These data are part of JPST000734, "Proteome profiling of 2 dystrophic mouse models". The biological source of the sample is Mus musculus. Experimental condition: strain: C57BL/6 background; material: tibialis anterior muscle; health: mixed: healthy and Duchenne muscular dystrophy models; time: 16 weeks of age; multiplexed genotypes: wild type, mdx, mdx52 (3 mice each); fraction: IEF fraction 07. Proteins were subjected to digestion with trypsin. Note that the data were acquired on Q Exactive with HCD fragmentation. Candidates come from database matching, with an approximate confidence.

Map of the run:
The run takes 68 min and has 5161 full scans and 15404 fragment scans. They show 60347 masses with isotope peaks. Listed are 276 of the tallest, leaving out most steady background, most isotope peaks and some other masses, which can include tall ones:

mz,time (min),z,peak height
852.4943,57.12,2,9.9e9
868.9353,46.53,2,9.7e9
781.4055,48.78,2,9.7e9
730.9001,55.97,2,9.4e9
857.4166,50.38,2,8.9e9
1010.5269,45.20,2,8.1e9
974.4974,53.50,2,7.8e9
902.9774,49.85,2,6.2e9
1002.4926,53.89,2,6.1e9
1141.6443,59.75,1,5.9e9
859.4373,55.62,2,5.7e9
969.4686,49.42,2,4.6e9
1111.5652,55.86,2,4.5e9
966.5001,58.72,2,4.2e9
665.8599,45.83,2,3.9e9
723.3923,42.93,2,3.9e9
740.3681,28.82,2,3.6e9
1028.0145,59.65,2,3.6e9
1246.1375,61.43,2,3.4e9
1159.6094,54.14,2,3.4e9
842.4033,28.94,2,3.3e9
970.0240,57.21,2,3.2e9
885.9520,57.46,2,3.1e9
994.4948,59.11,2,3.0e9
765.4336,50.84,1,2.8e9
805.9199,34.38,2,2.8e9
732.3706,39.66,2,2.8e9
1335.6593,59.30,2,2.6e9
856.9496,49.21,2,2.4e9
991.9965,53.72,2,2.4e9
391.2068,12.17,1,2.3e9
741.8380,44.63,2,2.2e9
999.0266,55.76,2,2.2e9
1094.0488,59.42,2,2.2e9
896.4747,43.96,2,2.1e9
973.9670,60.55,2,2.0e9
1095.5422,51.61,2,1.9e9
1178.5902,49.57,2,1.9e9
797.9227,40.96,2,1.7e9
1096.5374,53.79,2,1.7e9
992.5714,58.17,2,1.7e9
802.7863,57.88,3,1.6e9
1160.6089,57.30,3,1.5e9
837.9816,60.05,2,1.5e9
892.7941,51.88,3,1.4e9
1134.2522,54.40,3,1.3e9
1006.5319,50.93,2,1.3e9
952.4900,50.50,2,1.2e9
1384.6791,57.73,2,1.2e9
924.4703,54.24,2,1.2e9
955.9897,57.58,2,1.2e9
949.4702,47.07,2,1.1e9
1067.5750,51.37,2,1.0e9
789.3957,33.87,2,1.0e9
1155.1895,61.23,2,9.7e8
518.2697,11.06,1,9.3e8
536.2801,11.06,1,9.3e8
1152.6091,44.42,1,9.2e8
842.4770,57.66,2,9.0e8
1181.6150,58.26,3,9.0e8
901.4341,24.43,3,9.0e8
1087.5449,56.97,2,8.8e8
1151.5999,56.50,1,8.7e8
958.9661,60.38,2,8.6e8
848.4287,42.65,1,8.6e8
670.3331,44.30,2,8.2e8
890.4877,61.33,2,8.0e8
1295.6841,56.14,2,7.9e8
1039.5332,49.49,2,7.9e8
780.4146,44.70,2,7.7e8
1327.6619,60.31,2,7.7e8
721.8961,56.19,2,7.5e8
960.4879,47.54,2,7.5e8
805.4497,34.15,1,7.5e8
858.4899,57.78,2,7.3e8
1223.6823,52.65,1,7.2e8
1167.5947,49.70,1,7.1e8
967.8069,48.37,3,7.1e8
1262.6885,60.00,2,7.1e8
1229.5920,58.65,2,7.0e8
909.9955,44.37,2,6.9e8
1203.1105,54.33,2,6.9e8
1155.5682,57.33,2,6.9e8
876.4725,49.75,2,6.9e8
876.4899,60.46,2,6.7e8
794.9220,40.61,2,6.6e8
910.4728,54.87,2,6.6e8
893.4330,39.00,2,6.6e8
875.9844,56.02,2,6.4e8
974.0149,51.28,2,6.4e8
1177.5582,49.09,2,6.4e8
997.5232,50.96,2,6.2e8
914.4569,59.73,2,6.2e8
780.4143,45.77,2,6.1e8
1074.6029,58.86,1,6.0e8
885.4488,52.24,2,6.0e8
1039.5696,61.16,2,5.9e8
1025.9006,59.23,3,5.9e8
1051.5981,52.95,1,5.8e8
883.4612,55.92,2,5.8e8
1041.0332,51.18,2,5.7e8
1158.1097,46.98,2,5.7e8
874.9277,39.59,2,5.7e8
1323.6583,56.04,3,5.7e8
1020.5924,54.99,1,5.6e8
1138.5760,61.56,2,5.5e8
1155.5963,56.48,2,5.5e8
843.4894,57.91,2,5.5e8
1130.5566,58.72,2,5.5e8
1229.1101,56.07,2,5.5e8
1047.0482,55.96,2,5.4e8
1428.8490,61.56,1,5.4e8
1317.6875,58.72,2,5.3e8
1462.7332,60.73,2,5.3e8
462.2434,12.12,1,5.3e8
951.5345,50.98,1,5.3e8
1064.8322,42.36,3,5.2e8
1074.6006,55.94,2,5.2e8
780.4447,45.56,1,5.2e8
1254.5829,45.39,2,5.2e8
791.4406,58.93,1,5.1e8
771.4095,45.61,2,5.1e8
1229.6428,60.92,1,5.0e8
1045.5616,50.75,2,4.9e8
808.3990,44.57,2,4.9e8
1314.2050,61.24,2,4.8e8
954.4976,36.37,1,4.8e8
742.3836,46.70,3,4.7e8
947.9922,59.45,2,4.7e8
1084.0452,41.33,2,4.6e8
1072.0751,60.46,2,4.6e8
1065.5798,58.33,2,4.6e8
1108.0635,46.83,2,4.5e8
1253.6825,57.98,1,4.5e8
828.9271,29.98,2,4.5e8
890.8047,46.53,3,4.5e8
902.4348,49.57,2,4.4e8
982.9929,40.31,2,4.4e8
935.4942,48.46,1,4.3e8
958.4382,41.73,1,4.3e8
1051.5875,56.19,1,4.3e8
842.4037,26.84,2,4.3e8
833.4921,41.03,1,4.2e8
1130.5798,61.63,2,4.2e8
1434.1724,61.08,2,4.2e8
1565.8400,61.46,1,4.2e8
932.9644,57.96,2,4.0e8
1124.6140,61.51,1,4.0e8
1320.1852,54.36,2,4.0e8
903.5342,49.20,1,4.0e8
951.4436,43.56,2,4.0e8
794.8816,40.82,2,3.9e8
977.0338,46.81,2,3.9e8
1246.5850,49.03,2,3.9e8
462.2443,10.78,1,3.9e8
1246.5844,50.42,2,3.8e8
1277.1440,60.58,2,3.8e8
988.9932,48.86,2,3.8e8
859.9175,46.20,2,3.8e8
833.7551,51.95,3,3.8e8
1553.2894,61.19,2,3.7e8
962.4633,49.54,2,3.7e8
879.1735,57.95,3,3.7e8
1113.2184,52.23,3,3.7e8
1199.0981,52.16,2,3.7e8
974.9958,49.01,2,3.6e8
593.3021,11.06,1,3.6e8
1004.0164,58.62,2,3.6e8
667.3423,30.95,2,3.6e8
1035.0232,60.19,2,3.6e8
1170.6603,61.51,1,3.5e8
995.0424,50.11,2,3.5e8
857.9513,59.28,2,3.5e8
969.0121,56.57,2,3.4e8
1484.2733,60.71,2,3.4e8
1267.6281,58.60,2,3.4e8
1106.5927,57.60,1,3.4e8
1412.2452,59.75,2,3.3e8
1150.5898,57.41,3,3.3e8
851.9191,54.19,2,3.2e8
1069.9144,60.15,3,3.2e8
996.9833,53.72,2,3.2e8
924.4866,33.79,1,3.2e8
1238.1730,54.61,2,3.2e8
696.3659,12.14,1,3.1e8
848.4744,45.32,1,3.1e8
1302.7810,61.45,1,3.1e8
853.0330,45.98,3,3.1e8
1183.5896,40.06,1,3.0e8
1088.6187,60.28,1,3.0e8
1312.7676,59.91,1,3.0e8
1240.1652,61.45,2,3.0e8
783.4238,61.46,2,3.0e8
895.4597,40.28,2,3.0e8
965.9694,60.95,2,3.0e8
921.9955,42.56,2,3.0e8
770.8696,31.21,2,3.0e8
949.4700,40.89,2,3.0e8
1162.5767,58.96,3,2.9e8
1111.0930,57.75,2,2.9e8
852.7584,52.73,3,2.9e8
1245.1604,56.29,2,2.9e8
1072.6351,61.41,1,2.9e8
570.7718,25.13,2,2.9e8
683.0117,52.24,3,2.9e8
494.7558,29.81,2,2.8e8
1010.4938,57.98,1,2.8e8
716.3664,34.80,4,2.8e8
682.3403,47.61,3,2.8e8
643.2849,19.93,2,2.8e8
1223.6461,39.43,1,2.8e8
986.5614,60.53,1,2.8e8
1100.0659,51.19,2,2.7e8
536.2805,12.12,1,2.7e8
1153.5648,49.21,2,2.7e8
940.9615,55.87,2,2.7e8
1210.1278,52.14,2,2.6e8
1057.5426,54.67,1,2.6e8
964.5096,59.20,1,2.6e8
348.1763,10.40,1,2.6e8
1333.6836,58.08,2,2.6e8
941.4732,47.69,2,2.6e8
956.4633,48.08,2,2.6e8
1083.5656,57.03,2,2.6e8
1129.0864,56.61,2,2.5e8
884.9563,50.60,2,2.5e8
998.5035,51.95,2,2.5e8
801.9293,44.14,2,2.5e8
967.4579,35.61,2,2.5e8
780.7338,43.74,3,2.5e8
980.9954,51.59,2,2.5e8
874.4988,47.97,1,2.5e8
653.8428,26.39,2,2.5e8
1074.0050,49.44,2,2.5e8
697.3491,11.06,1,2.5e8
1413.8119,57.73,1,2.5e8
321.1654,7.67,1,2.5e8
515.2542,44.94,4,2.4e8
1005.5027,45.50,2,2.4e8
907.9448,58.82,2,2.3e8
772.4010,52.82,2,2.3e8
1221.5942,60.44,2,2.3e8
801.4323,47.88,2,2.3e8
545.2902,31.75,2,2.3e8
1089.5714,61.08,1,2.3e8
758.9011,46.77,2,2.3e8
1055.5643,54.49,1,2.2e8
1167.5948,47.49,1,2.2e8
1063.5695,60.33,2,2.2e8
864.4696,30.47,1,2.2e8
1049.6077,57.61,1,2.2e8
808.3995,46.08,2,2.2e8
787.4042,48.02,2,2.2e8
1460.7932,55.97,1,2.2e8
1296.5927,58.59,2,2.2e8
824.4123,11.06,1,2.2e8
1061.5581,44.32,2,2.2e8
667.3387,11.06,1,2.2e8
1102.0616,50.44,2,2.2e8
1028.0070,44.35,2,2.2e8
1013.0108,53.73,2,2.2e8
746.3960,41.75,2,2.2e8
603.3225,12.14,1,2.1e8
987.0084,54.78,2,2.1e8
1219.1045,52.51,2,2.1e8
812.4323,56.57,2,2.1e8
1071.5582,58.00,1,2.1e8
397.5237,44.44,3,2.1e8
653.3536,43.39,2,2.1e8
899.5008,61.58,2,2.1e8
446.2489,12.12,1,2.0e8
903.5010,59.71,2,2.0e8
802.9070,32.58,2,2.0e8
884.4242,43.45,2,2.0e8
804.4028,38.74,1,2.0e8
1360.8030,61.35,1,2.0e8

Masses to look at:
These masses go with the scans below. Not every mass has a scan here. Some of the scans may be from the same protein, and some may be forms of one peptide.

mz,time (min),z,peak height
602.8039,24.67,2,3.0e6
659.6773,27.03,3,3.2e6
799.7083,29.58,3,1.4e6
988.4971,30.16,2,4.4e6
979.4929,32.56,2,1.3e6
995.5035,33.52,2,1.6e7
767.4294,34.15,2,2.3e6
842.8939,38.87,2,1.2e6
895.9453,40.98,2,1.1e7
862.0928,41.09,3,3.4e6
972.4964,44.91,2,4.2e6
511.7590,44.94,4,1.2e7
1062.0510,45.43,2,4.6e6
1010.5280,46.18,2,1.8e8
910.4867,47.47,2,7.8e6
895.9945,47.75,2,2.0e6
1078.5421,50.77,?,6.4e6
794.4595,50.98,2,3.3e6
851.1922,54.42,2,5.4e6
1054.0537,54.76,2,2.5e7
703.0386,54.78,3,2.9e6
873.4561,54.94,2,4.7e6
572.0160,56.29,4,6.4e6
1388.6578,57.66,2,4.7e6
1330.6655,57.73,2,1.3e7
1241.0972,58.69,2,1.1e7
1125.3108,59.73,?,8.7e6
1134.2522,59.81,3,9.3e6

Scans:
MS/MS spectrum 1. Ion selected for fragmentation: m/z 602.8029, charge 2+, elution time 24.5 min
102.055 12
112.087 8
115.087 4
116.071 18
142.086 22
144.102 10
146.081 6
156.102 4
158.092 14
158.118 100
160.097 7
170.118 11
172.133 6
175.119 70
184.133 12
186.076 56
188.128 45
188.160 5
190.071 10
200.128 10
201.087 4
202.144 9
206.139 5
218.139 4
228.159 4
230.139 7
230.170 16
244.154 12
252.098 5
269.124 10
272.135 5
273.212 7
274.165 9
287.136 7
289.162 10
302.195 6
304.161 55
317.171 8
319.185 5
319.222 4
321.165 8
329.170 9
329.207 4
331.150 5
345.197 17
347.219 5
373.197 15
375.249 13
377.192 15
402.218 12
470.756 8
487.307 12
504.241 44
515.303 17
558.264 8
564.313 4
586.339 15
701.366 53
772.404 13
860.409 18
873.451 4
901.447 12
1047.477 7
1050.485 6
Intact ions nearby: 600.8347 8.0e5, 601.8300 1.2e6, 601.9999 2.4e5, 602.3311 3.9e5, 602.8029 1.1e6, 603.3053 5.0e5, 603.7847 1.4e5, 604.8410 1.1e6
First choice: [+229.1629]-DGLADAEER
How sure: secure
Source protein: Myosin-4 (Myh4, Q5SX39)
Fragment matches:
immonium E	102.055
immonium R-NH3	112.087
y1-NH3	158.092
y1	175.119
intact tag	230.170
y2-NH3	287.136
y2	304.161
b1	345.197
b2	402.218
a3	487.307
y4	504.241
b3	515.303
b4	586.339
b5	701.366
b6	772.404
y8	860.409
a7	873.451
b7	901.447

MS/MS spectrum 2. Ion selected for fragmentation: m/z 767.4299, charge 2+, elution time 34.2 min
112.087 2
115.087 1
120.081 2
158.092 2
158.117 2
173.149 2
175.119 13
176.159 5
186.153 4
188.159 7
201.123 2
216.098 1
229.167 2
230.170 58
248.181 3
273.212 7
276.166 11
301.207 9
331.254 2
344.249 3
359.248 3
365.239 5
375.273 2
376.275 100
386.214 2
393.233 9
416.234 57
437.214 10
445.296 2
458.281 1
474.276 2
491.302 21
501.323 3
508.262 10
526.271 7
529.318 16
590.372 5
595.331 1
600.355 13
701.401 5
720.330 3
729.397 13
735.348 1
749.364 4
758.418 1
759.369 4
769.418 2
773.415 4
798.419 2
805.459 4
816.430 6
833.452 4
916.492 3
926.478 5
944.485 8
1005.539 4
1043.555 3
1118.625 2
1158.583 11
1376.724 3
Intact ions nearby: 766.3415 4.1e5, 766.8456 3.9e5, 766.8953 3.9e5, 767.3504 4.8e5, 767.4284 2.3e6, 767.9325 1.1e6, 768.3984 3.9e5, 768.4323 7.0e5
First choice: [+229.1629]-ADIAESQVN[+0.9840]K[+229.1629]
How sure: secure
Source protein: Myosin-4 (Myh4, Q5SX39) (or a close relative)
Fragment matches:
internal-SQ	216.098
intact tag	230.170
a1	273.212
b1	301.207
y1-NH3	359.248
y1	376.275
b2	416.234
y2-NH3	474.276
y2	491.302
a3	501.323
b3	529.318
y3	590.372
b4	600.355
y4-NH3	701.401
b5	729.397
precursor-H2O²⁺	758.418
b6-H2O	798.419
y5	805.459
b6	816.430
y6-H2O	916.492
b7-H2O	926.478
b7	944.485
y7	1005.539
b8	1043.555
y8	1118.625
b9	1158.583

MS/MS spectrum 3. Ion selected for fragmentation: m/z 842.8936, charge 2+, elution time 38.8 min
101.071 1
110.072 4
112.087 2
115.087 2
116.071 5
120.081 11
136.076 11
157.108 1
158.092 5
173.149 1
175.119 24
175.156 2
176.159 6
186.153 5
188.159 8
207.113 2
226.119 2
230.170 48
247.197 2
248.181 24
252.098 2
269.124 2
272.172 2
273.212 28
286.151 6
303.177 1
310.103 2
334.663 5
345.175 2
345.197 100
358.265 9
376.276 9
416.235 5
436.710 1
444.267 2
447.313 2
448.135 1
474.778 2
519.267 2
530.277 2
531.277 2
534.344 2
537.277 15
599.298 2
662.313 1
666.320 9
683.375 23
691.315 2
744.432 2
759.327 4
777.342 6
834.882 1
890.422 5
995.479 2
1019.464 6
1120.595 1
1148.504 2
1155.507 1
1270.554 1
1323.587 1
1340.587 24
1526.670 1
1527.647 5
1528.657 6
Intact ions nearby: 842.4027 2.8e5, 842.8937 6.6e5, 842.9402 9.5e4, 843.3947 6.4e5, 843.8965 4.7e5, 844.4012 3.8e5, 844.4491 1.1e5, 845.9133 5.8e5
First choice: [+229.1629]-N[+0.9840]ANC[+57.0215]SIEESFQR
How sure: secure
Source protein: Hydroxymethylglutaryl-CoA lyase, mitochondrial (Hmgcl, P38060)
Fragment matches:
immonium Q	101.071
immonium R-NH3	112.087
immonium F	120.081
y1-H2O	157.108
y1-NH3	158.092
y1	175.119
intact tag	230.170
y2-NH3	286.151
y2	303.177
b1	345.197
b2	416.235
y4-H2O	519.267
b3	530.277
y4	537.277
y5	666.320
b5-H2O	759.327
b5	777.342
b6	890.422
y8	995.479
b7	1019.464
b8	1148.504
y9	1155.507
y11	1340.587

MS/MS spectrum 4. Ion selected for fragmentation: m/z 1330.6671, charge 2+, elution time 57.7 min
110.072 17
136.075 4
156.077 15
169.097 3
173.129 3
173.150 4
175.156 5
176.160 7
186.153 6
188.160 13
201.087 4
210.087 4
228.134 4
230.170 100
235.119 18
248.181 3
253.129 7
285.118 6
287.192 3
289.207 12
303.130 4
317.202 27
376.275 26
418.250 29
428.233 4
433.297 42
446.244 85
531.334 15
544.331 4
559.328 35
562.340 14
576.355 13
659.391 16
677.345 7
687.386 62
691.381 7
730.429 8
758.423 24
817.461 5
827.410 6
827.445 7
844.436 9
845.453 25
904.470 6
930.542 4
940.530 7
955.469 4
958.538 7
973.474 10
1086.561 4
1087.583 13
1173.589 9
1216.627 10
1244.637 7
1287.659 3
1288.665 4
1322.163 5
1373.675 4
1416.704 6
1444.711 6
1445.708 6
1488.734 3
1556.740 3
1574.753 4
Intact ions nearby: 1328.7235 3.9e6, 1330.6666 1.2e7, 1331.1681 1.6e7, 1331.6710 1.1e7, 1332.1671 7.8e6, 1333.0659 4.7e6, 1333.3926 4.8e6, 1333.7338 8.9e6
First choice: [+229.1629]-SELQASLEEAEASLEH[+15.9949]EEGK[+229.1629]
How sure: probable
Source protein: Myosin-4 (Myh4, Q5SX39)
Fragment matches:
immonium H	110.072
internal-EA	201.087
intact tag	230.170
a1	289.207
b1	317.202
y1	376.275
a2	418.250
b2-H2O	428.233
y2	433.297
b2	446.244
a3	531.334
y3-H2O	544.331
b3	559.328
y3	562.340
a4	659.391
b4	687.386
y4	691.381
a5	730.429
b5	758.423
a6	817.461
y5-NH3	827.410
b6-H2O	827.445
y5	844.436
b6	845.453
a7	930.542
b7-H2O	940.530
y6-H2O	955.469
b7	958.538
y6	973.474
y7	1086.561
b8	1087.583
y8	1173.589
b9	1216.627
y9	1244.637
b10	1287.659
b10+i	1288.665
precursor-NH3²⁺	1322.163
y10	1373.675
b11	1416.704
y11	1444.711
y11+i	1445.708

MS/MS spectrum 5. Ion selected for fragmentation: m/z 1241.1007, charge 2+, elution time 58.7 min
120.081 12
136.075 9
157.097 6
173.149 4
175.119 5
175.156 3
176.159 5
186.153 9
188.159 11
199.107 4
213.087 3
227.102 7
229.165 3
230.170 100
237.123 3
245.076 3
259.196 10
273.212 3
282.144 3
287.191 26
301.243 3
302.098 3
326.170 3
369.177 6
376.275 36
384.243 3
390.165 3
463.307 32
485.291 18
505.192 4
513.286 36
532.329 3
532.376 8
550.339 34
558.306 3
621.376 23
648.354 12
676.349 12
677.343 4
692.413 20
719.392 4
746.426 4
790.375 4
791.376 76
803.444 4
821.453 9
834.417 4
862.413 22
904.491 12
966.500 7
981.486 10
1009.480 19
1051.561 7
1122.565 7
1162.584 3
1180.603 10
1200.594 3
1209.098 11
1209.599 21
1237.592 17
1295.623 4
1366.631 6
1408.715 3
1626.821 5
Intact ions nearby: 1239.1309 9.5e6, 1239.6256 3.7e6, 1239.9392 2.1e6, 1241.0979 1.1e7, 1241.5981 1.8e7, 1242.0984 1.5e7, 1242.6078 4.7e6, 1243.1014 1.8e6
First choice: [+229.1629]-GPEYDAFLDEFM[+15.9949]EAASSK[+229.1629]
How sure: secure
Source protein: NADP-dependent malic enzyme (Me1, P06801)
Fragment matches:
immonium F	120.081
immonium Y	136.075
internal-PE-CO	199.107
internal-PE	227.102
intact tag	230.170
internal-DE	245.076
a1	259.196
b1	287.191
y1	376.275
b2	384.243
internal-PEY	390.165
y2	463.307
a3	485.291
internal-PEYD	505.192
b3	513.286
y3-H2O	532.329
y3	550.339
y4	621.376
a4	648.354
b4	676.349
y5	692.413
b5	791.376
y6-H2O	803.444
y6	821.453
a6	834.417
b6	862.413
y7-CH4SO	904.491
a7	981.486
b7	1009.480
y8-CH4SO	1051.561
b8	1122.565
y9-CH4SO	1180.603
precursor-CH4SO²⁺	1209.098
a9	1209.599
b9	1237.592
y10-CH4SO	1295.623
b10	1366.631
y11-CH4SO	1408.715
y13-CH4SO	1626.821

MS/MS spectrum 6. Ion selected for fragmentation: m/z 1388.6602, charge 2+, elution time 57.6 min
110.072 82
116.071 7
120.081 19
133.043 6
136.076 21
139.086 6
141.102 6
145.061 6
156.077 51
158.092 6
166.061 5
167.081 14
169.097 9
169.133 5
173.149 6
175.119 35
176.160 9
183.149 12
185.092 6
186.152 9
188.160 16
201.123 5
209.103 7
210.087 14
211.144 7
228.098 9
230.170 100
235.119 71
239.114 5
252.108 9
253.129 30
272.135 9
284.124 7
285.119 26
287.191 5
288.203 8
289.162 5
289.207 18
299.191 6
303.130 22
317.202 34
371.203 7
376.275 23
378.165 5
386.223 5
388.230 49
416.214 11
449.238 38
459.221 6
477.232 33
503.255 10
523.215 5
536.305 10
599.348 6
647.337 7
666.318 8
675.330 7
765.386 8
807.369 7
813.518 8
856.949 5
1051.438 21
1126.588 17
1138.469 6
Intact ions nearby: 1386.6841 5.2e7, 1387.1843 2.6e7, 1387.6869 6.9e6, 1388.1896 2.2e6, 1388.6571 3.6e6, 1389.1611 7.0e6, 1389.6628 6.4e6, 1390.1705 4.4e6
First choice: [+229.1629]-SC[+57.0215]PTC[+57.0215]TDSLLNGDFTIVYDVNR
How sure: secure
Source protein: Inter-alpha-trypsin inhibitor heavy chain H3 (Itih3, Q61704)
Fragment matches:
immonium F	120.081
immonium C(cam)	133.043
immonium Y	136.076
y1-NH3	158.092
y1	175.119
intact tag	230.170
y2-NH3	272.135
y2	289.162
a1	289.207
b1	317.202
y3-NH3	371.203
internal-VYD	378.165
y3	388.230
a2	449.238
b2-H2O	459.221
b2	477.232
y4	503.255
a4	647.337
y5	666.318
b4	675.330
y6	765.386
b7	1051.438
y9	1126.588
b8	1138.469

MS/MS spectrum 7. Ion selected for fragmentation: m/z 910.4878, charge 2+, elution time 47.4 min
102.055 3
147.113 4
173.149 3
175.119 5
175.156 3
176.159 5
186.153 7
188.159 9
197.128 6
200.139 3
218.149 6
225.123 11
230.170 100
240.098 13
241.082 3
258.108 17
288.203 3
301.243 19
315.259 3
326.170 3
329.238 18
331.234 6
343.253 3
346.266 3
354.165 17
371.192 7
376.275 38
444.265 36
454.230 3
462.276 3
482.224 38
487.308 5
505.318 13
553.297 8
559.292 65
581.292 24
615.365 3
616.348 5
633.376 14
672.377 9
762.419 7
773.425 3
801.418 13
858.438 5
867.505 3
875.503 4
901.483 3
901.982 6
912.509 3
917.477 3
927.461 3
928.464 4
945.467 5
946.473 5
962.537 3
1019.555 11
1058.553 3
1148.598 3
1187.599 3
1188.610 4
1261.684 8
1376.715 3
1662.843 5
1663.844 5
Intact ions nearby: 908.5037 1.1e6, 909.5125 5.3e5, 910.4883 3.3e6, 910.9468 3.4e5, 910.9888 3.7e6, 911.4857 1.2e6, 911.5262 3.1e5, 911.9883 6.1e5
First choice: [+229.1629]-VDDLEGSLEQEK[+229.1629]
How sure: secure
Source protein: Myosin-4 (Myh4, Q5SX39) (or a close relative)
Fragment matches:
immonium E	102.055
intact tag	230.170
internal-EQ-H2O	240.098
internal-EQ	258.108
a1	301.243
b1	329.238
internal-LEQ	371.192
y1	376.275
b2	444.265
y2-H2O	487.308
y2	505.318
b3	559.292
y3-H2O	615.365
y3-NH3	616.348
y3	633.376
b4	672.377
y4	762.419
a5	773.425
b5	801.418
b6	858.438
y5	875.503
precursor-H2O²⁺	901.483
precursor-NH3²⁺	901.982
a7	917.477
b7-H2O	927.461
b7-H2O+i	928.464
b7	945.467
b7+i	946.473
y6	962.537
y7	1019.555
b8	1058.553
y8	1148.598
b9	1187.599
b9+i	1188.610
y9	1261.684
y10	1376.715

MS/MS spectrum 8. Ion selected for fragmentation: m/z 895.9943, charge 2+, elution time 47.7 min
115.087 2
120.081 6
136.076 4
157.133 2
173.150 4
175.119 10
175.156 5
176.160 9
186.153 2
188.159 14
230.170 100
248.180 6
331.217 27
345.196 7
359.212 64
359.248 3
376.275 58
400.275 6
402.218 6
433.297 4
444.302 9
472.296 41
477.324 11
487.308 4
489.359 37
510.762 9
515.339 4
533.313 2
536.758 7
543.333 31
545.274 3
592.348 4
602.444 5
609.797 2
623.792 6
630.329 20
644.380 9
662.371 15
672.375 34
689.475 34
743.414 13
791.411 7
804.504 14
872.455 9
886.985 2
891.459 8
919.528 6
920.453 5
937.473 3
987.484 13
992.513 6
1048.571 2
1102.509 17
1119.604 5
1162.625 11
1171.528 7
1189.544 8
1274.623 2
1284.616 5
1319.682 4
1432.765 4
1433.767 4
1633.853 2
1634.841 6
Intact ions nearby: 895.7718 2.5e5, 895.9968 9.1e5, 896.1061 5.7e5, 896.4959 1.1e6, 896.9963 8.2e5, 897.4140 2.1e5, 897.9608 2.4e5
First choice: [+229.1629]-ELAEAQ[+0.9840]DDSILK[+229.1629]
How sure: secure
Source protein: ATP synthase F(0) complex subunit e, mitochondrial (Atp5me, Q06185)
Fragment matches:
intact tag	230.170
a1	331.217
b1	359.212
y1-NH3	359.248
y1	376.275
a2	444.302
b2	472.296
y2	489.359
a3	515.339
b3	543.333
y3	602.444
a4	644.380
b4	672.375
y4	689.475
b5	743.414
y5	804.504
b6	872.455
precursor-H2O²⁺	886.985
y6	919.528
b7	987.484
y7	1048.571
b8	1102.509
y8	1119.604
b9-H2O	1171.528
b9	1189.544
b10-H2O	1284.616
y10	1319.682
y11	1432.765
y11+i	1433.767

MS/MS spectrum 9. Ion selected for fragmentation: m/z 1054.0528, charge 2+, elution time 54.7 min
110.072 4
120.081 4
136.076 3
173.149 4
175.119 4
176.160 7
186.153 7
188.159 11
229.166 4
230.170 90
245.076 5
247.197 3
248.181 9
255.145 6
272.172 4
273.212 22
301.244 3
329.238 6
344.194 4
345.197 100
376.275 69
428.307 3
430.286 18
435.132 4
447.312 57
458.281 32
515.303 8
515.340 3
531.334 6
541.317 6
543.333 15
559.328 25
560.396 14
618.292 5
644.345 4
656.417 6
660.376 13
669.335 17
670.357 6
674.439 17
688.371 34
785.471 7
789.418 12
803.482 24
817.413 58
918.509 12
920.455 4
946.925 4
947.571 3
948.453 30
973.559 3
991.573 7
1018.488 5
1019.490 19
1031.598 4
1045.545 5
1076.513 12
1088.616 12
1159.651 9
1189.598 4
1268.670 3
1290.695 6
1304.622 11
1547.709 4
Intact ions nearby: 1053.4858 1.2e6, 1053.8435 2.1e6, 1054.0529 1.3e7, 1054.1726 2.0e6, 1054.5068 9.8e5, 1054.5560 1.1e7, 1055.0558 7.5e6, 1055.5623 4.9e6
First choice: [+229.1629]-N[+0.9840]LTEEMAGLDENIAK[+229.1629]
How sure: secure
Source protein: Myosin-4 (Myh4, Q5SX39) (or a close relative)
Fragment matches:
intact tag	230.170
internal-DE	245.076
b1	345.197
y1	376.275
a2	430.286
y2	447.312
b2	458.281
a3	531.334
b3-H2O	541.317
b3	559.328
y3	560.396
a4	660.376
b4-H2O	670.357
y4	674.439
b4	688.371
y5-H2O	785.471
a5	789.418
y5	803.482
b5	817.413
y6	918.509
a6	920.455
b6	948.453
b7	1019.490
y7	1031.598
precursor-NH3²⁺	1045.545
b8	1076.513
y8	1088.616
y9	1159.651
b9	1189.598
y10	1290.695
b10	1304.622
b12	1547.709

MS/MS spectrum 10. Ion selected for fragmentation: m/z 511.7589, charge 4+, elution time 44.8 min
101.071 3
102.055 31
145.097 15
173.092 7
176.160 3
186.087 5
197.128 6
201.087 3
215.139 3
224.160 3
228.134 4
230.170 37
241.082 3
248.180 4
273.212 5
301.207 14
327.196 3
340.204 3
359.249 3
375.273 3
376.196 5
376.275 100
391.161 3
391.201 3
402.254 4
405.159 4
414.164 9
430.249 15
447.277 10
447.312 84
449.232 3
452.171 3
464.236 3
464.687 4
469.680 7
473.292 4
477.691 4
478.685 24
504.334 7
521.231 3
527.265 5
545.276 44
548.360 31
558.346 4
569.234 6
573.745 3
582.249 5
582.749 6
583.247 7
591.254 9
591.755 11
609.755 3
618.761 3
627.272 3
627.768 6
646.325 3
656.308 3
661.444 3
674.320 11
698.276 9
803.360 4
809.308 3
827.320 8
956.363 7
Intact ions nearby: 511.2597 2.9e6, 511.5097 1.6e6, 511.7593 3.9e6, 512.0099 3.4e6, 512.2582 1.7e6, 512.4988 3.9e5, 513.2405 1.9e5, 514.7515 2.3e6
First choice: [+229.1629]-AEDEEEINAELTAK[+229.1629] + an aluminium ion in place of three protons (+23.958 Da) (site open)
How sure: probable
Source protein: Myosin-4 (Myh4, Q5SX39) (or a close relative)
Fragment matches:
immonium E	102.055
internal-TA-CO	145.097
internal-TA	173.092
internal-NA	186.087
internal-LT-H2O	197.128
internal-AE	201.087
internal-LT	215.139
y2²⁺	224.160
internal-IN	228.134
intact tag	230.170
a1	273.212
b1	301.207
y1-NH3	359.249
y1	376.275
a2	402.254
b2	430.249
y2	447.312
b3-H2O	527.265
b3	545.276
y3	548.360
y4	661.444
b4	698.276
b5-H2O	809.308
b5	827.320
b6	956.363

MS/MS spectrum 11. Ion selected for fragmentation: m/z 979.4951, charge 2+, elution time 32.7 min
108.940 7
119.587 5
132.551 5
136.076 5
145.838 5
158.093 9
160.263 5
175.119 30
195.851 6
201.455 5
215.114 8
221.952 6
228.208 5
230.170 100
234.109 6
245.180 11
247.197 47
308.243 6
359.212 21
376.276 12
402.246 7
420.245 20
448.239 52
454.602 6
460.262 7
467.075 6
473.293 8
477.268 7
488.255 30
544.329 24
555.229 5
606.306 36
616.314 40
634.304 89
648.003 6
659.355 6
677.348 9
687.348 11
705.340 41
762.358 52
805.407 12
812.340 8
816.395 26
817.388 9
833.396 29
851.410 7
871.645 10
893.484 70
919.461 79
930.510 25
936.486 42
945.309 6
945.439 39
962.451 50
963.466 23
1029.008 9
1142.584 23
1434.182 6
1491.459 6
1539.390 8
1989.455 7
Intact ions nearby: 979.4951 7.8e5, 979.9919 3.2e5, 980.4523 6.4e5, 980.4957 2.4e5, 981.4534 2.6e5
First choice: [+229.1629]-EEQAEPDGTEVAD[-18.0106]K[+229.1629]
How sure: probable
Source protein: Myosin-4 (Myh4, Q5SX39) (or a close relative)
Fragment matches:
intact tag	230.170
b1	359.212
y1	376.276
a2	460.262
y2	473.293
b2	488.255
y3	544.329
b3	616.314
a4	659.355
b4	687.348
b5	816.395
y7	930.510
y9	1142.584

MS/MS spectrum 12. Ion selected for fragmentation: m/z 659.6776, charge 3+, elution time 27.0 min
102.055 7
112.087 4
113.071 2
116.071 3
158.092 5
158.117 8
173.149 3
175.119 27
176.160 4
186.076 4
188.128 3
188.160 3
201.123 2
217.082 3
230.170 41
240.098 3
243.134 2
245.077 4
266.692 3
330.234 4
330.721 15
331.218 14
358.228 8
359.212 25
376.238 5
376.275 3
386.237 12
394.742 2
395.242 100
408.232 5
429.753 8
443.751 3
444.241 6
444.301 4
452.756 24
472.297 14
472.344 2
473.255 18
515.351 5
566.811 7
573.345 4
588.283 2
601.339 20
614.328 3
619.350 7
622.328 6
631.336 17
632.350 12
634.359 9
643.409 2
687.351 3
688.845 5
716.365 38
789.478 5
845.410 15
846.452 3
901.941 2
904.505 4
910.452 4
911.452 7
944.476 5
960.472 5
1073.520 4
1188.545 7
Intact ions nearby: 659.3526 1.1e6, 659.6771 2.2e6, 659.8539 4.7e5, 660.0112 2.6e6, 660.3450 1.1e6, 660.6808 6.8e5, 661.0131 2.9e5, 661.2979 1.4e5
First choice: [+229.1629]-ELEN[+0.9840]EVEN[+0.9840]EQK[+229.1629]R
How sure: secure
Source protein: Myosin-4 (Myh4, Q5SX39)
Fragment matches:
immonium E	102.055
immonium R-NH3	112.087
y1-NH3	158.092
y1	175.119
internal-EN[+0.9840]-CO	217.082
intact tag	230.170
internal-LE	243.134
internal-EN[+0.9840]	245.077
y2²⁺	266.692
y3²⁺	330.721
a1	331.218
b1	359.212
y4-H2O²⁺	386.237
y4²⁺	395.242
y5-H2O²⁺	443.751
y5-NH3²⁺	444.241
a2	444.301
y5²⁺	452.756
b2	472.297
y2-NH3	515.351
y7²⁺	566.811
a3	573.345
b3	601.339
y8-H2O²⁺	622.328
y8²⁺	631.336
y3-NH3	643.409
y9²⁺	688.845
b4	716.365
y4	789.478
b5	845.410
y5	904.505
b6	944.476
b7	1073.520
b8	1188.545

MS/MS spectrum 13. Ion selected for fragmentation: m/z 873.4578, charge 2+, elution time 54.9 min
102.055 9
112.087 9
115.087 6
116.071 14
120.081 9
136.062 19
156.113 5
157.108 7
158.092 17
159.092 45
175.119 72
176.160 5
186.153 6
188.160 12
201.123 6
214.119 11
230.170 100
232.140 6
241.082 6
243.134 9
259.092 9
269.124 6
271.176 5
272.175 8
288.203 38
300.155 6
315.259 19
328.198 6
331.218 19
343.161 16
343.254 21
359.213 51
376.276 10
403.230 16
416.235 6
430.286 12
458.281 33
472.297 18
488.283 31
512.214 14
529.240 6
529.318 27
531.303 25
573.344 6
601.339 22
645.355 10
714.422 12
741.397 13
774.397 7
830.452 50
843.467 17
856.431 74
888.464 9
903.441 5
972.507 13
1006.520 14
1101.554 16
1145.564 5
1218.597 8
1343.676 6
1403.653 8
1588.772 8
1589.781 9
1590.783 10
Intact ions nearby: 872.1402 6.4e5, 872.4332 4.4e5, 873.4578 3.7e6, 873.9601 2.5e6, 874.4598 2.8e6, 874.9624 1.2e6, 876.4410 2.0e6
First choice: [+229.1629]-IEELEEEIE[+14.0157]AE[+14.0157]R
How sure: probable
Source protein: Myosin-4 (Myh4, Q5SX39) (or a close relative)
Fragment matches:
immonium E	102.055
immonium R-NH3	112.087
y1-H2O	157.108
y1-NH3	158.092
y1	175.119
intact tag	230.170
a1	315.259
b1	343.254
b2	472.297
a3	573.344
b3	601.339
y5	645.355
b4	714.422
y6	774.397
b5	843.467
y7	903.441
b6	972.507
b7	1101.554
y9	1145.564
y11	1403.653

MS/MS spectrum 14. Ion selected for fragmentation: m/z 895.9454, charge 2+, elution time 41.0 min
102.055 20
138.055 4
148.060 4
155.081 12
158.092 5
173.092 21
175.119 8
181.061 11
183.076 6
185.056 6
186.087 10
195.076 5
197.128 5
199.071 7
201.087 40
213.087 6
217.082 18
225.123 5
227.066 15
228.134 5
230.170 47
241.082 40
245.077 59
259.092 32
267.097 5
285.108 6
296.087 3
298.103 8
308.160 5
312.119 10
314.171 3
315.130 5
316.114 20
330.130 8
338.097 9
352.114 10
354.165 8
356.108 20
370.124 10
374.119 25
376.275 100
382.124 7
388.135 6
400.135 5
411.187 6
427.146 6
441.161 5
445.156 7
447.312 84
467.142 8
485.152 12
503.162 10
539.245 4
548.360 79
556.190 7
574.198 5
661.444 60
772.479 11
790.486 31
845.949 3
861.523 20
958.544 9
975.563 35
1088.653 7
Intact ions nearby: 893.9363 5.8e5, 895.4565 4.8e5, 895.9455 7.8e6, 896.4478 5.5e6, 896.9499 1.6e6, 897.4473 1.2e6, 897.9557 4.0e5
Relative to scan 10, the neutral mass is about 253.13 Da lighter. Shared peaks include that scan's y1, y2, y3 and y4. Moved by the same mass: scan 10's b4 to 445.156, b5 to 574.198.
First choice: AEDEEEINAELTAK[+229.1629]
How sure: secure
Source protein: Myosin-4 (Myh4, Q5SX39) (or a close relative)
Fragment matches:
immonium E	102.055
internal-NA-CO	158.092
a2	173.092
b2-H2O	183.076
internal-NA	186.087
b2	201.087
internal-ED-CO	217.082
internal-ED-H2O	227.066
internal-IN	228.134
intact tag	230.170
internal-EE-H2O	241.082
internal-ED	245.077
internal-EE	259.092
b3-H2O	298.103
internal-AEL	314.171
internal-NAE	315.130
b3	316.114
internal-EDE-H2O	356.108
internal-EEE-H2O	370.124
internal-EDE	374.119
y1	376.275
internal-EEE	388.135
b4-H2O	427.146
b4	445.156
y2	447.312
internal-EDEE	503.162
y3	548.360
b5-H2O	556.190
b5	574.198
y4	661.444
y5-H2O	772.479
y5	790.486
y6	861.523
y7-NH3	958.544
y7	975.563
y8	1088.653

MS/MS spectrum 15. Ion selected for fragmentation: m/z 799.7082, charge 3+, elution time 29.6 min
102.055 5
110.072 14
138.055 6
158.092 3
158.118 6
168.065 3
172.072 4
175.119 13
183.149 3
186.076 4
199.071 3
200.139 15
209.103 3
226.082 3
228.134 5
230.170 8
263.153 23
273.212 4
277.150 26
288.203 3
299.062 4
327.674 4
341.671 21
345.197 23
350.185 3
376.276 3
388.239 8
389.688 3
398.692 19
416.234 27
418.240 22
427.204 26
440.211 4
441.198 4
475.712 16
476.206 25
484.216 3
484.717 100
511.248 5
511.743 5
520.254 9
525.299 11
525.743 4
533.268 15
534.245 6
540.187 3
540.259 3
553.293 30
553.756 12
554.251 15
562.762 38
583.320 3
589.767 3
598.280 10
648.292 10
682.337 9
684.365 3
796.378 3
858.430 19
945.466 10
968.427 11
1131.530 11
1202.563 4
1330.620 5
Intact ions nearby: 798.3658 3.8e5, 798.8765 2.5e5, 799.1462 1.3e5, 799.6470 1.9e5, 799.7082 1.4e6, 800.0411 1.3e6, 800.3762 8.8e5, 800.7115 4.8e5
First choice: [+229.1629]-DAHENGDVGAAGESPLDDTAAR
How sure: secure
Source protein: Golgi-associated PDZ and coiled-coil motif-containing protein (Gopc, Q8BH60)
Fragment matches:
immonium E	102.055
immonium H	110.072
y1-NH3	158.092
internal-NG	172.072
y1	175.119
internal-AH	209.103
internal-VGA	228.134
intact tag	230.170
b3²⁺	277.150
b4²⁺	341.671
b1	345.197
a2	388.239
b5-H2O²⁺	389.688
b5²⁺	398.692
b2	416.234
y4	418.240
b6²⁺	427.204
internal-PLDD	441.198
b7-H2O²⁺	475.712
b7-NH3²⁺	476.206
b7²⁺	484.717
a3	525.299
b8-NH3²⁺	525.743
y5	533.268
b3	553.293
b9-H2O²⁺	553.756
b9-NH3²⁺	554.251
b9²⁺	562.762
b10-NH3²⁺	589.767
b10²⁺	598.280
y6	648.292
b4	682.337
b5	796.378
y8	858.430
y9	945.466
b7	968.427
y11	1131.530
y12	1202.563
y14	1330.620

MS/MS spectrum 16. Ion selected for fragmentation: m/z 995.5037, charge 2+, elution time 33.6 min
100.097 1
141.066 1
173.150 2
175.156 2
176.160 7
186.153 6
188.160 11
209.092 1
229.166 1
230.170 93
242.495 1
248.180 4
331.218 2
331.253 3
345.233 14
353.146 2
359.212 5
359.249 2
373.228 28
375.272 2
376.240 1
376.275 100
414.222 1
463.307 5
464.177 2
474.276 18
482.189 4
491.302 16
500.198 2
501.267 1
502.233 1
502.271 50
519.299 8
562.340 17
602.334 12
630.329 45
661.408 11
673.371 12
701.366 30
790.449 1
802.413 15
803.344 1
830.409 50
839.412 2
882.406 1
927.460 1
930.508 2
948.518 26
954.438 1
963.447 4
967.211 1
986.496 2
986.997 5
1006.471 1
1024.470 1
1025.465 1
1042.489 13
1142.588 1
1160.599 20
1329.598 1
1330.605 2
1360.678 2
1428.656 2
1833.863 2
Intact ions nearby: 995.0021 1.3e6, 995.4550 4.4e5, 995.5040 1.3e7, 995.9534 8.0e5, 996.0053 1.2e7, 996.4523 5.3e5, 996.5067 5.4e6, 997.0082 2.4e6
First choice: [+229.1629]-E[+14.0157]EQAEPDGTEVADK[+229.1629]
How sure: uncertain
Next best: [+229.1629]-EE[+14.0157]QAEPDGTEVADK[+229.1629] - outside chance
The site of the modification is ambiguous.
Source protein: Myosin-4 (Myh4, Q5SX39) (or a close relative)
Fragment matches for the leading candidate:
intact tag	230.170
a1	345.233
y1-NH3	359.249
b1	373.228
y1	376.275
a2	474.276
y2	491.302
internal-PDGTE	500.198
b2	502.271
y3	562.340
a3	602.334
b3	630.329
y4	661.408
a4	673.371
b4	701.366
y5	790.449
a5	802.413
b5	830.409
b6	927.460
y7-H2O	930.508
y7	948.518
precursor-H2O²⁺	986.496
precursor-NH3²⁺	986.997
b7-H2O	1024.470
b7-NH3	1025.465
b7	1042.489
y9-H2O	1142.588
y9	1160.599
b10	1329.598
b10+i	1330.605
y11	1360.678
b11	1428.656

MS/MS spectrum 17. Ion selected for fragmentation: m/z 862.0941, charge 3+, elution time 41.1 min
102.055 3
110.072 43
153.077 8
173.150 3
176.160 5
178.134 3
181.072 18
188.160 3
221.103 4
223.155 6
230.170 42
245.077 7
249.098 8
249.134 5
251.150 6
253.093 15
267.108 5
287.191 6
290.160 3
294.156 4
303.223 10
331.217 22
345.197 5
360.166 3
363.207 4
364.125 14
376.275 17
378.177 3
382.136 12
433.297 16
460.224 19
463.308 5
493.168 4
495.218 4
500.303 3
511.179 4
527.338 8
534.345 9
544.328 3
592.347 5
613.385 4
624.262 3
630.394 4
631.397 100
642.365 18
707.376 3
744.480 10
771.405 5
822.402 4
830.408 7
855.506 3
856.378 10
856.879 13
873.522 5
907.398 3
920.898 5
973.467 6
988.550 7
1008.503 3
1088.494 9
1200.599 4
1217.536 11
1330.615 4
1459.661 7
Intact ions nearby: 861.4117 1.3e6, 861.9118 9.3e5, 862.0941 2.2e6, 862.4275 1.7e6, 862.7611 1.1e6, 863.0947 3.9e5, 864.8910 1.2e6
First choice: [+229.1629]-TPVDESDDEIEHDEIPTGK[+229.1629]
How sure: secure
Source protein: Myopalladin (Mypn, Q5DTJ9)
Fragment matches:
immonium E	102.055
immonium H	110.072
intact tag	230.170
internal-DE	245.077
internal-EH-H2O	249.098
internal-HD	253.093
internal-EH	267.108
a1	303.223
b1	331.217
internal-EHD-H2O	364.125
y1	376.275
internal-EHD	382.136
y2	433.297
internal-IEHD	495.218
internal-EHDE	511.179
b3	527.338
y3	534.345
y4-H2O	613.385
y4	631.397
b4	642.365
y5	744.480
b5	771.405
y6-H2O	855.506
b13²⁺	856.378
b13²⁺+i	856.879
y6	873.522
b14²⁺	920.898
b7	973.467
y7	988.550
b8	1088.494
b9	1217.536
b10	1330.615
b11	1459.661

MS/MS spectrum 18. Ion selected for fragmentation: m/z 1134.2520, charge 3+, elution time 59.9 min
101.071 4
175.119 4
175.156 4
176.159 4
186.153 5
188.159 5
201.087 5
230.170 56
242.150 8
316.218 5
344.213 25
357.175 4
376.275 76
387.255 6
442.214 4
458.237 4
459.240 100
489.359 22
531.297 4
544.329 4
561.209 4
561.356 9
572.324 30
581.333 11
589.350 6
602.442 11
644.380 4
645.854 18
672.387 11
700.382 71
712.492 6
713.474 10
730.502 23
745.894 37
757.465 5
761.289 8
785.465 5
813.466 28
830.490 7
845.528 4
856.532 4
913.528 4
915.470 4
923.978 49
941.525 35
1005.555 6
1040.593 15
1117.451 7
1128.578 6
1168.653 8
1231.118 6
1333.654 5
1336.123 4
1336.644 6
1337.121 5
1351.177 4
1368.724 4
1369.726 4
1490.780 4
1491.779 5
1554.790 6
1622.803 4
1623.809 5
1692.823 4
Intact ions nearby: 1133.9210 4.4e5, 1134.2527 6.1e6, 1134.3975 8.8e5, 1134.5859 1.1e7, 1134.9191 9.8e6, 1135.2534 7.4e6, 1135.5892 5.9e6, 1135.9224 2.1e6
First choice: [+229.1629]-NDLQLQVQAEADGLADAEERC[+57.0215]DQLIK[+229.1629]
How sure: secure
Source protein: Myosin-4 (Myh4, Q5SX39)
Fragment matches:
immonium Q	101.071
internal-AE	201.087
intact tag	230.170
internal-LQ	242.150
a1	316.218
b1	344.213
internal-DLQ	357.175
y1	376.275
b2-NH3	442.214
b2	459.240
y2	489.359
a3	544.329
internal-ERC[+57.0215]D	561.209
b3	572.324
y7²⁺	581.333
y3	602.442
y8²⁺	645.854
a4	672.387
b4	700.382
y4-H2O	712.492
y4-NH3	713.474
y4	730.502
y10²⁺	745.894
a5	785.465
b5	813.466
y5	845.528
a6	913.528
y14-NH3²⁺	915.470
y14²⁺	923.978
b6	941.525
y6	1005.555
b7	1040.593
precursor-NH3³⁺	1128.578
b8	1168.653
b22²⁺	1336.123
y22²⁺	1351.177
b10	1368.724
b10+i	1369.726
y10	1490.780
y10+i	1491.779
b12	1554.790

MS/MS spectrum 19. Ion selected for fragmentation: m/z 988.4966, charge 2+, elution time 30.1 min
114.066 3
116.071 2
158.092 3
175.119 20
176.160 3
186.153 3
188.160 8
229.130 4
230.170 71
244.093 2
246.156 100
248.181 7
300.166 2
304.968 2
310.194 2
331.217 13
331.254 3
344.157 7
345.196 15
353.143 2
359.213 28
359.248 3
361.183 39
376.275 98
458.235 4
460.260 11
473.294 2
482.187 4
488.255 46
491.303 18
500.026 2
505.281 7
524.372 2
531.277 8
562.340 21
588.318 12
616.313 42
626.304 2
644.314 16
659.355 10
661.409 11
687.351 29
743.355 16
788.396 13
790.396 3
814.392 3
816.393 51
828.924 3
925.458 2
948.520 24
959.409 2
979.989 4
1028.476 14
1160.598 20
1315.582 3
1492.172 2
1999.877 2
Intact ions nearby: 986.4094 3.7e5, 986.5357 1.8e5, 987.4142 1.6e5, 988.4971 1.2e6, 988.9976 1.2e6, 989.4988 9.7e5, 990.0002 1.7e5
Relative to scan 11, the neutral mass is about 18.00 Da heavier. The peaks in common include scan 11's b1, b2, b3, b4, b5 and y1. Shifted by that mass: that scan's y2 to 491.303, y3 to 562.340, y7 to 948.520, y9 to 1160.598.
First choice: [+229.1629]-EEQAEPDGTEVADK[+229.1629]
How sure: secure
Source protein: Myosin-4 (Myh4, Q5SX39) (or a close relative)
Fragment matches:
intact tag	230.170
a1	331.217
b1	359.213
y1-NH3	359.248
y1	376.275
a2	460.260
y2-H2O	473.294
b2	488.255
y2	491.303
y3	562.340
a3	588.318
b3	616.313
a4	659.355
y4	661.409
b4	687.351
a5	788.396
b5	816.393
y7	948.520
precursor-NH3²⁺	979.989
b7	1028.476
y9	1160.598
b10	1315.582

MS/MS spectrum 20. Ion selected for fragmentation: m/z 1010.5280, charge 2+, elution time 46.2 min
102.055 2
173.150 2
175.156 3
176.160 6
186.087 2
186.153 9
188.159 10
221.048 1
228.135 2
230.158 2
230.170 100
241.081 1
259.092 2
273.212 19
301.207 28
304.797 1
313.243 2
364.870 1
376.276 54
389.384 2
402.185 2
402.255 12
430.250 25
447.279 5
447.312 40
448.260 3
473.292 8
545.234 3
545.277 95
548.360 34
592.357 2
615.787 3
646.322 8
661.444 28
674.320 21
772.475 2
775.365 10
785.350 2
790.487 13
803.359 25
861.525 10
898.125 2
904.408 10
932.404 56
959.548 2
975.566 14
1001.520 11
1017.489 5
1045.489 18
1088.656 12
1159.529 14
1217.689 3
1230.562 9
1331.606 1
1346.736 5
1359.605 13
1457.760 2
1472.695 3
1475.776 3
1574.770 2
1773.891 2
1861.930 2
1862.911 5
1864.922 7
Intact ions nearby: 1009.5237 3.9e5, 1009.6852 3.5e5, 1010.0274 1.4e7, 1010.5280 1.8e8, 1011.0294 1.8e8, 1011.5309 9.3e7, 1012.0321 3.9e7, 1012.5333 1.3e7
Compared with scan 14, the neutral mass is about 229.17 Da heavier. Shared peaks include that scan's y1, y2, y3, y4, y5, y6, y7 and y8. Moved by the same mass: scan 14's b2 to 430.250, b3 to 545.277, b4 to 674.320, b5 to 803.359.
First choice: [+229.1629]-AEDEEEINAELTAK[+229.1629]
How sure: secure
Source protein: Myosin-4 (Myh4, Q5SX39) (or a close relative)
Fragment matches:
immonium E	102.055
internal-NA	186.087
internal-IN	228.135
intact tag	230.170
internal-EE-H2O	241.081
internal-EE	259.092
a1	273.212
b1	301.207
y1	376.276
a2	402.255
b2	430.250
y2	447.312
b3	545.277
y3	548.360
a4	646.322
y4	661.444
b4	674.320
y5-H2O	772.475
a5	775.365
b5-H2O	785.350
y5	790.487
b5	803.359
y6	861.525
a6	904.408
b6	932.404
y7	975.566
precursor-H2O²⁺	1001.520
a7	1017.489
b7	1045.489
y8	1088.656
b8	1159.529
y9	1217.689
b9	1230.562
a10	1331.606
y10	1346.736
b10	1359.605
y11-H2O	1457.760
b11	1472.695
y11	1475.776

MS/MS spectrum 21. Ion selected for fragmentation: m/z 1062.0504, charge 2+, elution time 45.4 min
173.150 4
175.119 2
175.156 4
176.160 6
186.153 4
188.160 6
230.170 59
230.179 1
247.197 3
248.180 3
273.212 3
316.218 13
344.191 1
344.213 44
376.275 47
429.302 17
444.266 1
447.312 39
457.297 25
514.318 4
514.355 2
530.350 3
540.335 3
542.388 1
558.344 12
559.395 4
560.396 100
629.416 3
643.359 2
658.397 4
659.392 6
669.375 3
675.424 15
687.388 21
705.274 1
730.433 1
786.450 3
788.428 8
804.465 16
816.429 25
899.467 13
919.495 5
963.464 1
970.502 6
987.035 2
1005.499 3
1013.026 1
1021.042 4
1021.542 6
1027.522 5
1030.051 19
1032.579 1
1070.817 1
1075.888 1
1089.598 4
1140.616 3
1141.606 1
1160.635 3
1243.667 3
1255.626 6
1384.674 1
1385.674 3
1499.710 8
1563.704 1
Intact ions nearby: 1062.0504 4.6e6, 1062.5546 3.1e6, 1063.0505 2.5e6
Compared with scan 9, this peptide measures about 16.00 Da heavier. Shared peaks include scan 9's y1, y2 and y3. Moved by the same mass: scan 9's b12 to 1563.704.
First choice: [+229.1629]-NLTEEM[+15.9949]AGLDEN[+0.9840]IAK[+229.1629]
How sure: secure
Source protein: Myosin-4 (Myh4, Q5SX39) (or a close relative)
Fragment matches:
intact tag	230.170
a1	316.218
b1	344.213
y1	376.275
a2	429.302
y2	447.312
b2	457.297
a3	530.350
b3-H2O	540.335
y3-H2O	542.388
b3	558.344
y3	560.396
y4-NH3	658.397
a4	659.392
b4-H2O	669.375
y4	675.424
b4	687.388
y5-H2O	786.450
y5	804.465
b5	816.429
b6-CH4SO	899.467
y6	919.495
b6	963.464
b7-CH4SO	970.502
b8-CH4SO	1027.522
precursor-CH4SO²⁺	1030.051
y7	1032.579
y8	1089.598
b9-CH4SO	1140.616
y9	1160.635
y10-CH4SO	1243.667
b11-CH4SO	1384.674
b12-CH4SO	1499.710
b12	1563.704

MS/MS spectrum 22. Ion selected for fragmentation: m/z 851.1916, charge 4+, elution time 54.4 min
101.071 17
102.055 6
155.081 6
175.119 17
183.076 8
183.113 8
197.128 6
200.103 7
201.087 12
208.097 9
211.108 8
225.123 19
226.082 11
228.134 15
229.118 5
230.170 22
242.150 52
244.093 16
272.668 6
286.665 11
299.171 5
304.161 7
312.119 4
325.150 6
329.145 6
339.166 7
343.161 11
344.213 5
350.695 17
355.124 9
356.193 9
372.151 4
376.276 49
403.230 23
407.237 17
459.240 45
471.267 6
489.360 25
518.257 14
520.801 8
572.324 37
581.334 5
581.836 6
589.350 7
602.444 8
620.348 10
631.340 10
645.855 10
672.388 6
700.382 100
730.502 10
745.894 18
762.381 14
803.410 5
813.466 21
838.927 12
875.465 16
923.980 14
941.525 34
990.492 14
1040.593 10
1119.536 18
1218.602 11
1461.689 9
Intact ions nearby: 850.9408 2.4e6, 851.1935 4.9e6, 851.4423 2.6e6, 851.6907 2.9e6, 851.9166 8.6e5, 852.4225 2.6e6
First choice: [+229.1629]-NDLQLQVQAEADGLADAEERC[+57.0215]DQLIK[+229.1629] isolated at M+1
How sure: secure
Source protein: Myosin-4 (Myh4, Q5SX39)
Fragment matches:
immonium Q	101.071
immonium E	102.055
internal-AE-H2O	183.076
internal-QA	200.103
internal-AE	201.087
internal-QV	228.134
internal-DL	229.118
intact tag	230.170
internal-LQ	242.150
internal-DQ	244.093
internal-VQA	299.171
internal-QAE	329.145
b1	344.213
internal-QVQ	356.193
y1	376.276
b2	459.240
y2	489.360
b3	572.324
y7²⁺	581.334
y7²⁺+i	581.836
y3	602.444
y8²⁺	645.855
a4	672.388
b4	700.382
y4	730.502
y10²⁺	745.894
y11²⁺	803.410
b5	813.466
y12²⁺	838.927
y14²⁺	923.980
b6	941.525
b7	1040.593

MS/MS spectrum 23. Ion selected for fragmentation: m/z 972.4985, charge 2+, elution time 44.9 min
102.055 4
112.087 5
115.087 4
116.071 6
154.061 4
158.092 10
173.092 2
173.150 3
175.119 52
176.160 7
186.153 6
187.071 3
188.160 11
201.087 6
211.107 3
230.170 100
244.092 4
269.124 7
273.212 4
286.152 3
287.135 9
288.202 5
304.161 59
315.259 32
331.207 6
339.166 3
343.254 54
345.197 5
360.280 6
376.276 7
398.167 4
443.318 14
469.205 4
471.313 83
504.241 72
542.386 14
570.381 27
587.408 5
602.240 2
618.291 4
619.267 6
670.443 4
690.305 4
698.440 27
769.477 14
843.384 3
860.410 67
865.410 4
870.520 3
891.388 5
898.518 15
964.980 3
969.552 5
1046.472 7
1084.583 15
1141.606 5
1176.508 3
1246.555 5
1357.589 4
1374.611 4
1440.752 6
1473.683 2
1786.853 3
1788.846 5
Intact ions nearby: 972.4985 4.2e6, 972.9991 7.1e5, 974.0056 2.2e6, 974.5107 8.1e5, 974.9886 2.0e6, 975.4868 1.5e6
Compared with scan 1, the neutral mass is about 739.39 Da heavier. Recurring here: scan 1's y1, y2, y4 and y8. Moved by the same mass: that scan's b1 to 1084.583 (b8 here), b2 to 1141.606 (b9 here), b5 to 1440.752 (b12 here).
First choice: [+229.1629]-LQVQAEADGLADAEER
How sure: secure
Source protein: Myosin-4 (Myh4, Q5SX39)
Fragment matches:
immonium E	102.055
immonium R-NH3	112.087
y1-NH3	158.092
internal-AE-CO	173.092
y1	175.119
internal-AD	187.071
internal-AE	201.087
intact tag	230.170
internal-ADG	244.092
y2-H2O	286.152
y2-NH3	287.135
y2	304.161
a1	315.259
b1	343.254
a2	443.318
b2	471.313
y4	504.241
a3	542.386
b3	570.381
y5-NH3	602.240
y5	619.267
a4	670.443
y6	690.305
b4	698.440
b5	769.477
y8-NH3	843.384
y8	860.410
a6	870.520
b6	898.518
b7	969.552
y10	1046.472
b8	1084.583
b9	1141.606
y12	1246.555
y13-NH3	1357.589
y13	1374.611
b12	1440.752
y14	1473.683

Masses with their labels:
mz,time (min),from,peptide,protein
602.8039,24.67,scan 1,[+229.1629]-DGLADAEER,Myh4
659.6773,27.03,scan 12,[+229.1629]-ELEN[+0.9840]EVEN[+0.9840]EQK[+229.1629]R,Myh4
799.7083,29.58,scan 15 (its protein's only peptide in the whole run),[+229.1629]-DAHENGDVGAAGESPLDDTAAR,Gopc (rests on one peptide)
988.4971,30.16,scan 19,[+229.1629]-EEQAEPDGTEVADK[+229.1629],Myh4 (or a close relative)
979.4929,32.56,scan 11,[+229.1629]-EEQAEPDGTEVAD[-18.0106]K[+229.1629],Myh4 (or a close relative)
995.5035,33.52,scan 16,[+229.1629]-E[+14.0157]EQAEPDGTEVADK[+229.1629] (site uncertain),Myh4 (or a close relative)
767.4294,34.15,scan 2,[+229.1629]-ADIAESQVN[+0.9840]K[+229.1629],Myh4 (or a close relative)
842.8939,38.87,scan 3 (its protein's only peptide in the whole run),[+229.1629]-N[+0.9840]ANC[+57.0215]SIEESFQR,Hmgcl (rests on one peptide)
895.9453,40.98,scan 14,AEDEEEINAELTAK[+229.1629],Myh4 (or a close relative)
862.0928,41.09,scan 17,[+229.1629]-TPVDESDDEIEHDEIPTGK[+229.1629],Mypn
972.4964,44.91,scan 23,[+229.1629]-LQVQAEADGLADAEER,Myh4
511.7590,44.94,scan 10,[+229.1629]-AEDEEEINAELTAK[+229.1629] + an aluminium ion in place of three protons (+23.958 Da) (site open),Myh4 (or a close relative)
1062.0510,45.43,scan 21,[+229.1629]-NLTEEM[+15.9949]AGLDEN[+0.9840]IAK[+229.1629],Myh4 (or a close relative)
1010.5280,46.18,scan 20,[+229.1629]-AEDEEEINAELTAK[+229.1629],Myh4 (or a close relative)
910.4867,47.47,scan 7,[+229.1629]-VDDLEGSLEQEK[+229.1629],Myh4 (or a close relative)
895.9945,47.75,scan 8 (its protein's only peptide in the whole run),[+229.1629]-ELAEAQ[+0.9840]DDSILK[+229.1629],Atp5me (rests on one peptide)
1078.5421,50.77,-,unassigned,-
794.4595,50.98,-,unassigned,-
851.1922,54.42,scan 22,[+229.1629]-NDLQLQVQAEADGLADAEERC[+57.0215]DQLIK[+229.1629] isolated at M+1,Myh4
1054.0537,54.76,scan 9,[+229.1629]-N[+0.9840]LTEEMAGLDENIAK[+229.1629],Myh4 (or a close relative)
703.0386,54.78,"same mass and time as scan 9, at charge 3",[+229.1629]-N[+0.9840]LTEEMAGLDENIAK[+229.1629],Myh4 (or a close relative)
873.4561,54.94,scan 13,[+229.1629]-IEELEEEIE[+14.0157]AE[+14.0157]R,Myh4 (or a close relative)
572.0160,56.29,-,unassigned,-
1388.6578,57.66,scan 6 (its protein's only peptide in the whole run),[+229.1629]-SC[+57.0215]PTC[+57.0215]TDSLLNGDFTIVYDVNR,Itih3 (rests on one peptide)
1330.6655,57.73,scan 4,[+229.1629]-SELQASLEEAEASLEH[+15.9949]EEGK[+229.1629],Myh4
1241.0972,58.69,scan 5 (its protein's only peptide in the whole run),[+229.1629]-GPEYDAFLDEFM[+15.9949]EAASSK[+229.1629],Me1 (rests on one peptide)
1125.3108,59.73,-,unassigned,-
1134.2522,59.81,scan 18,[+229.1629]-NDLQLQVQAEADGLADAEERC[+57.0215]DQLIK[+229.1629],Myh4

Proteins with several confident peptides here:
- Scans 1, 2, 4, 7, 9, 10, 11, 12, 13, 14, 16, 18, 19, 20, 21, 22 and 23: 11 peptides of Myosin-4 (Myh4, Q5SX39). These scans cover residues 373-386, 889-914, 930-943, 981-995, 1035-1046, 1119-1130, 1542-1561, 1825-1836 and 1914-1923 of its 1939 residues. 6 of the peptides could also come from a close relative.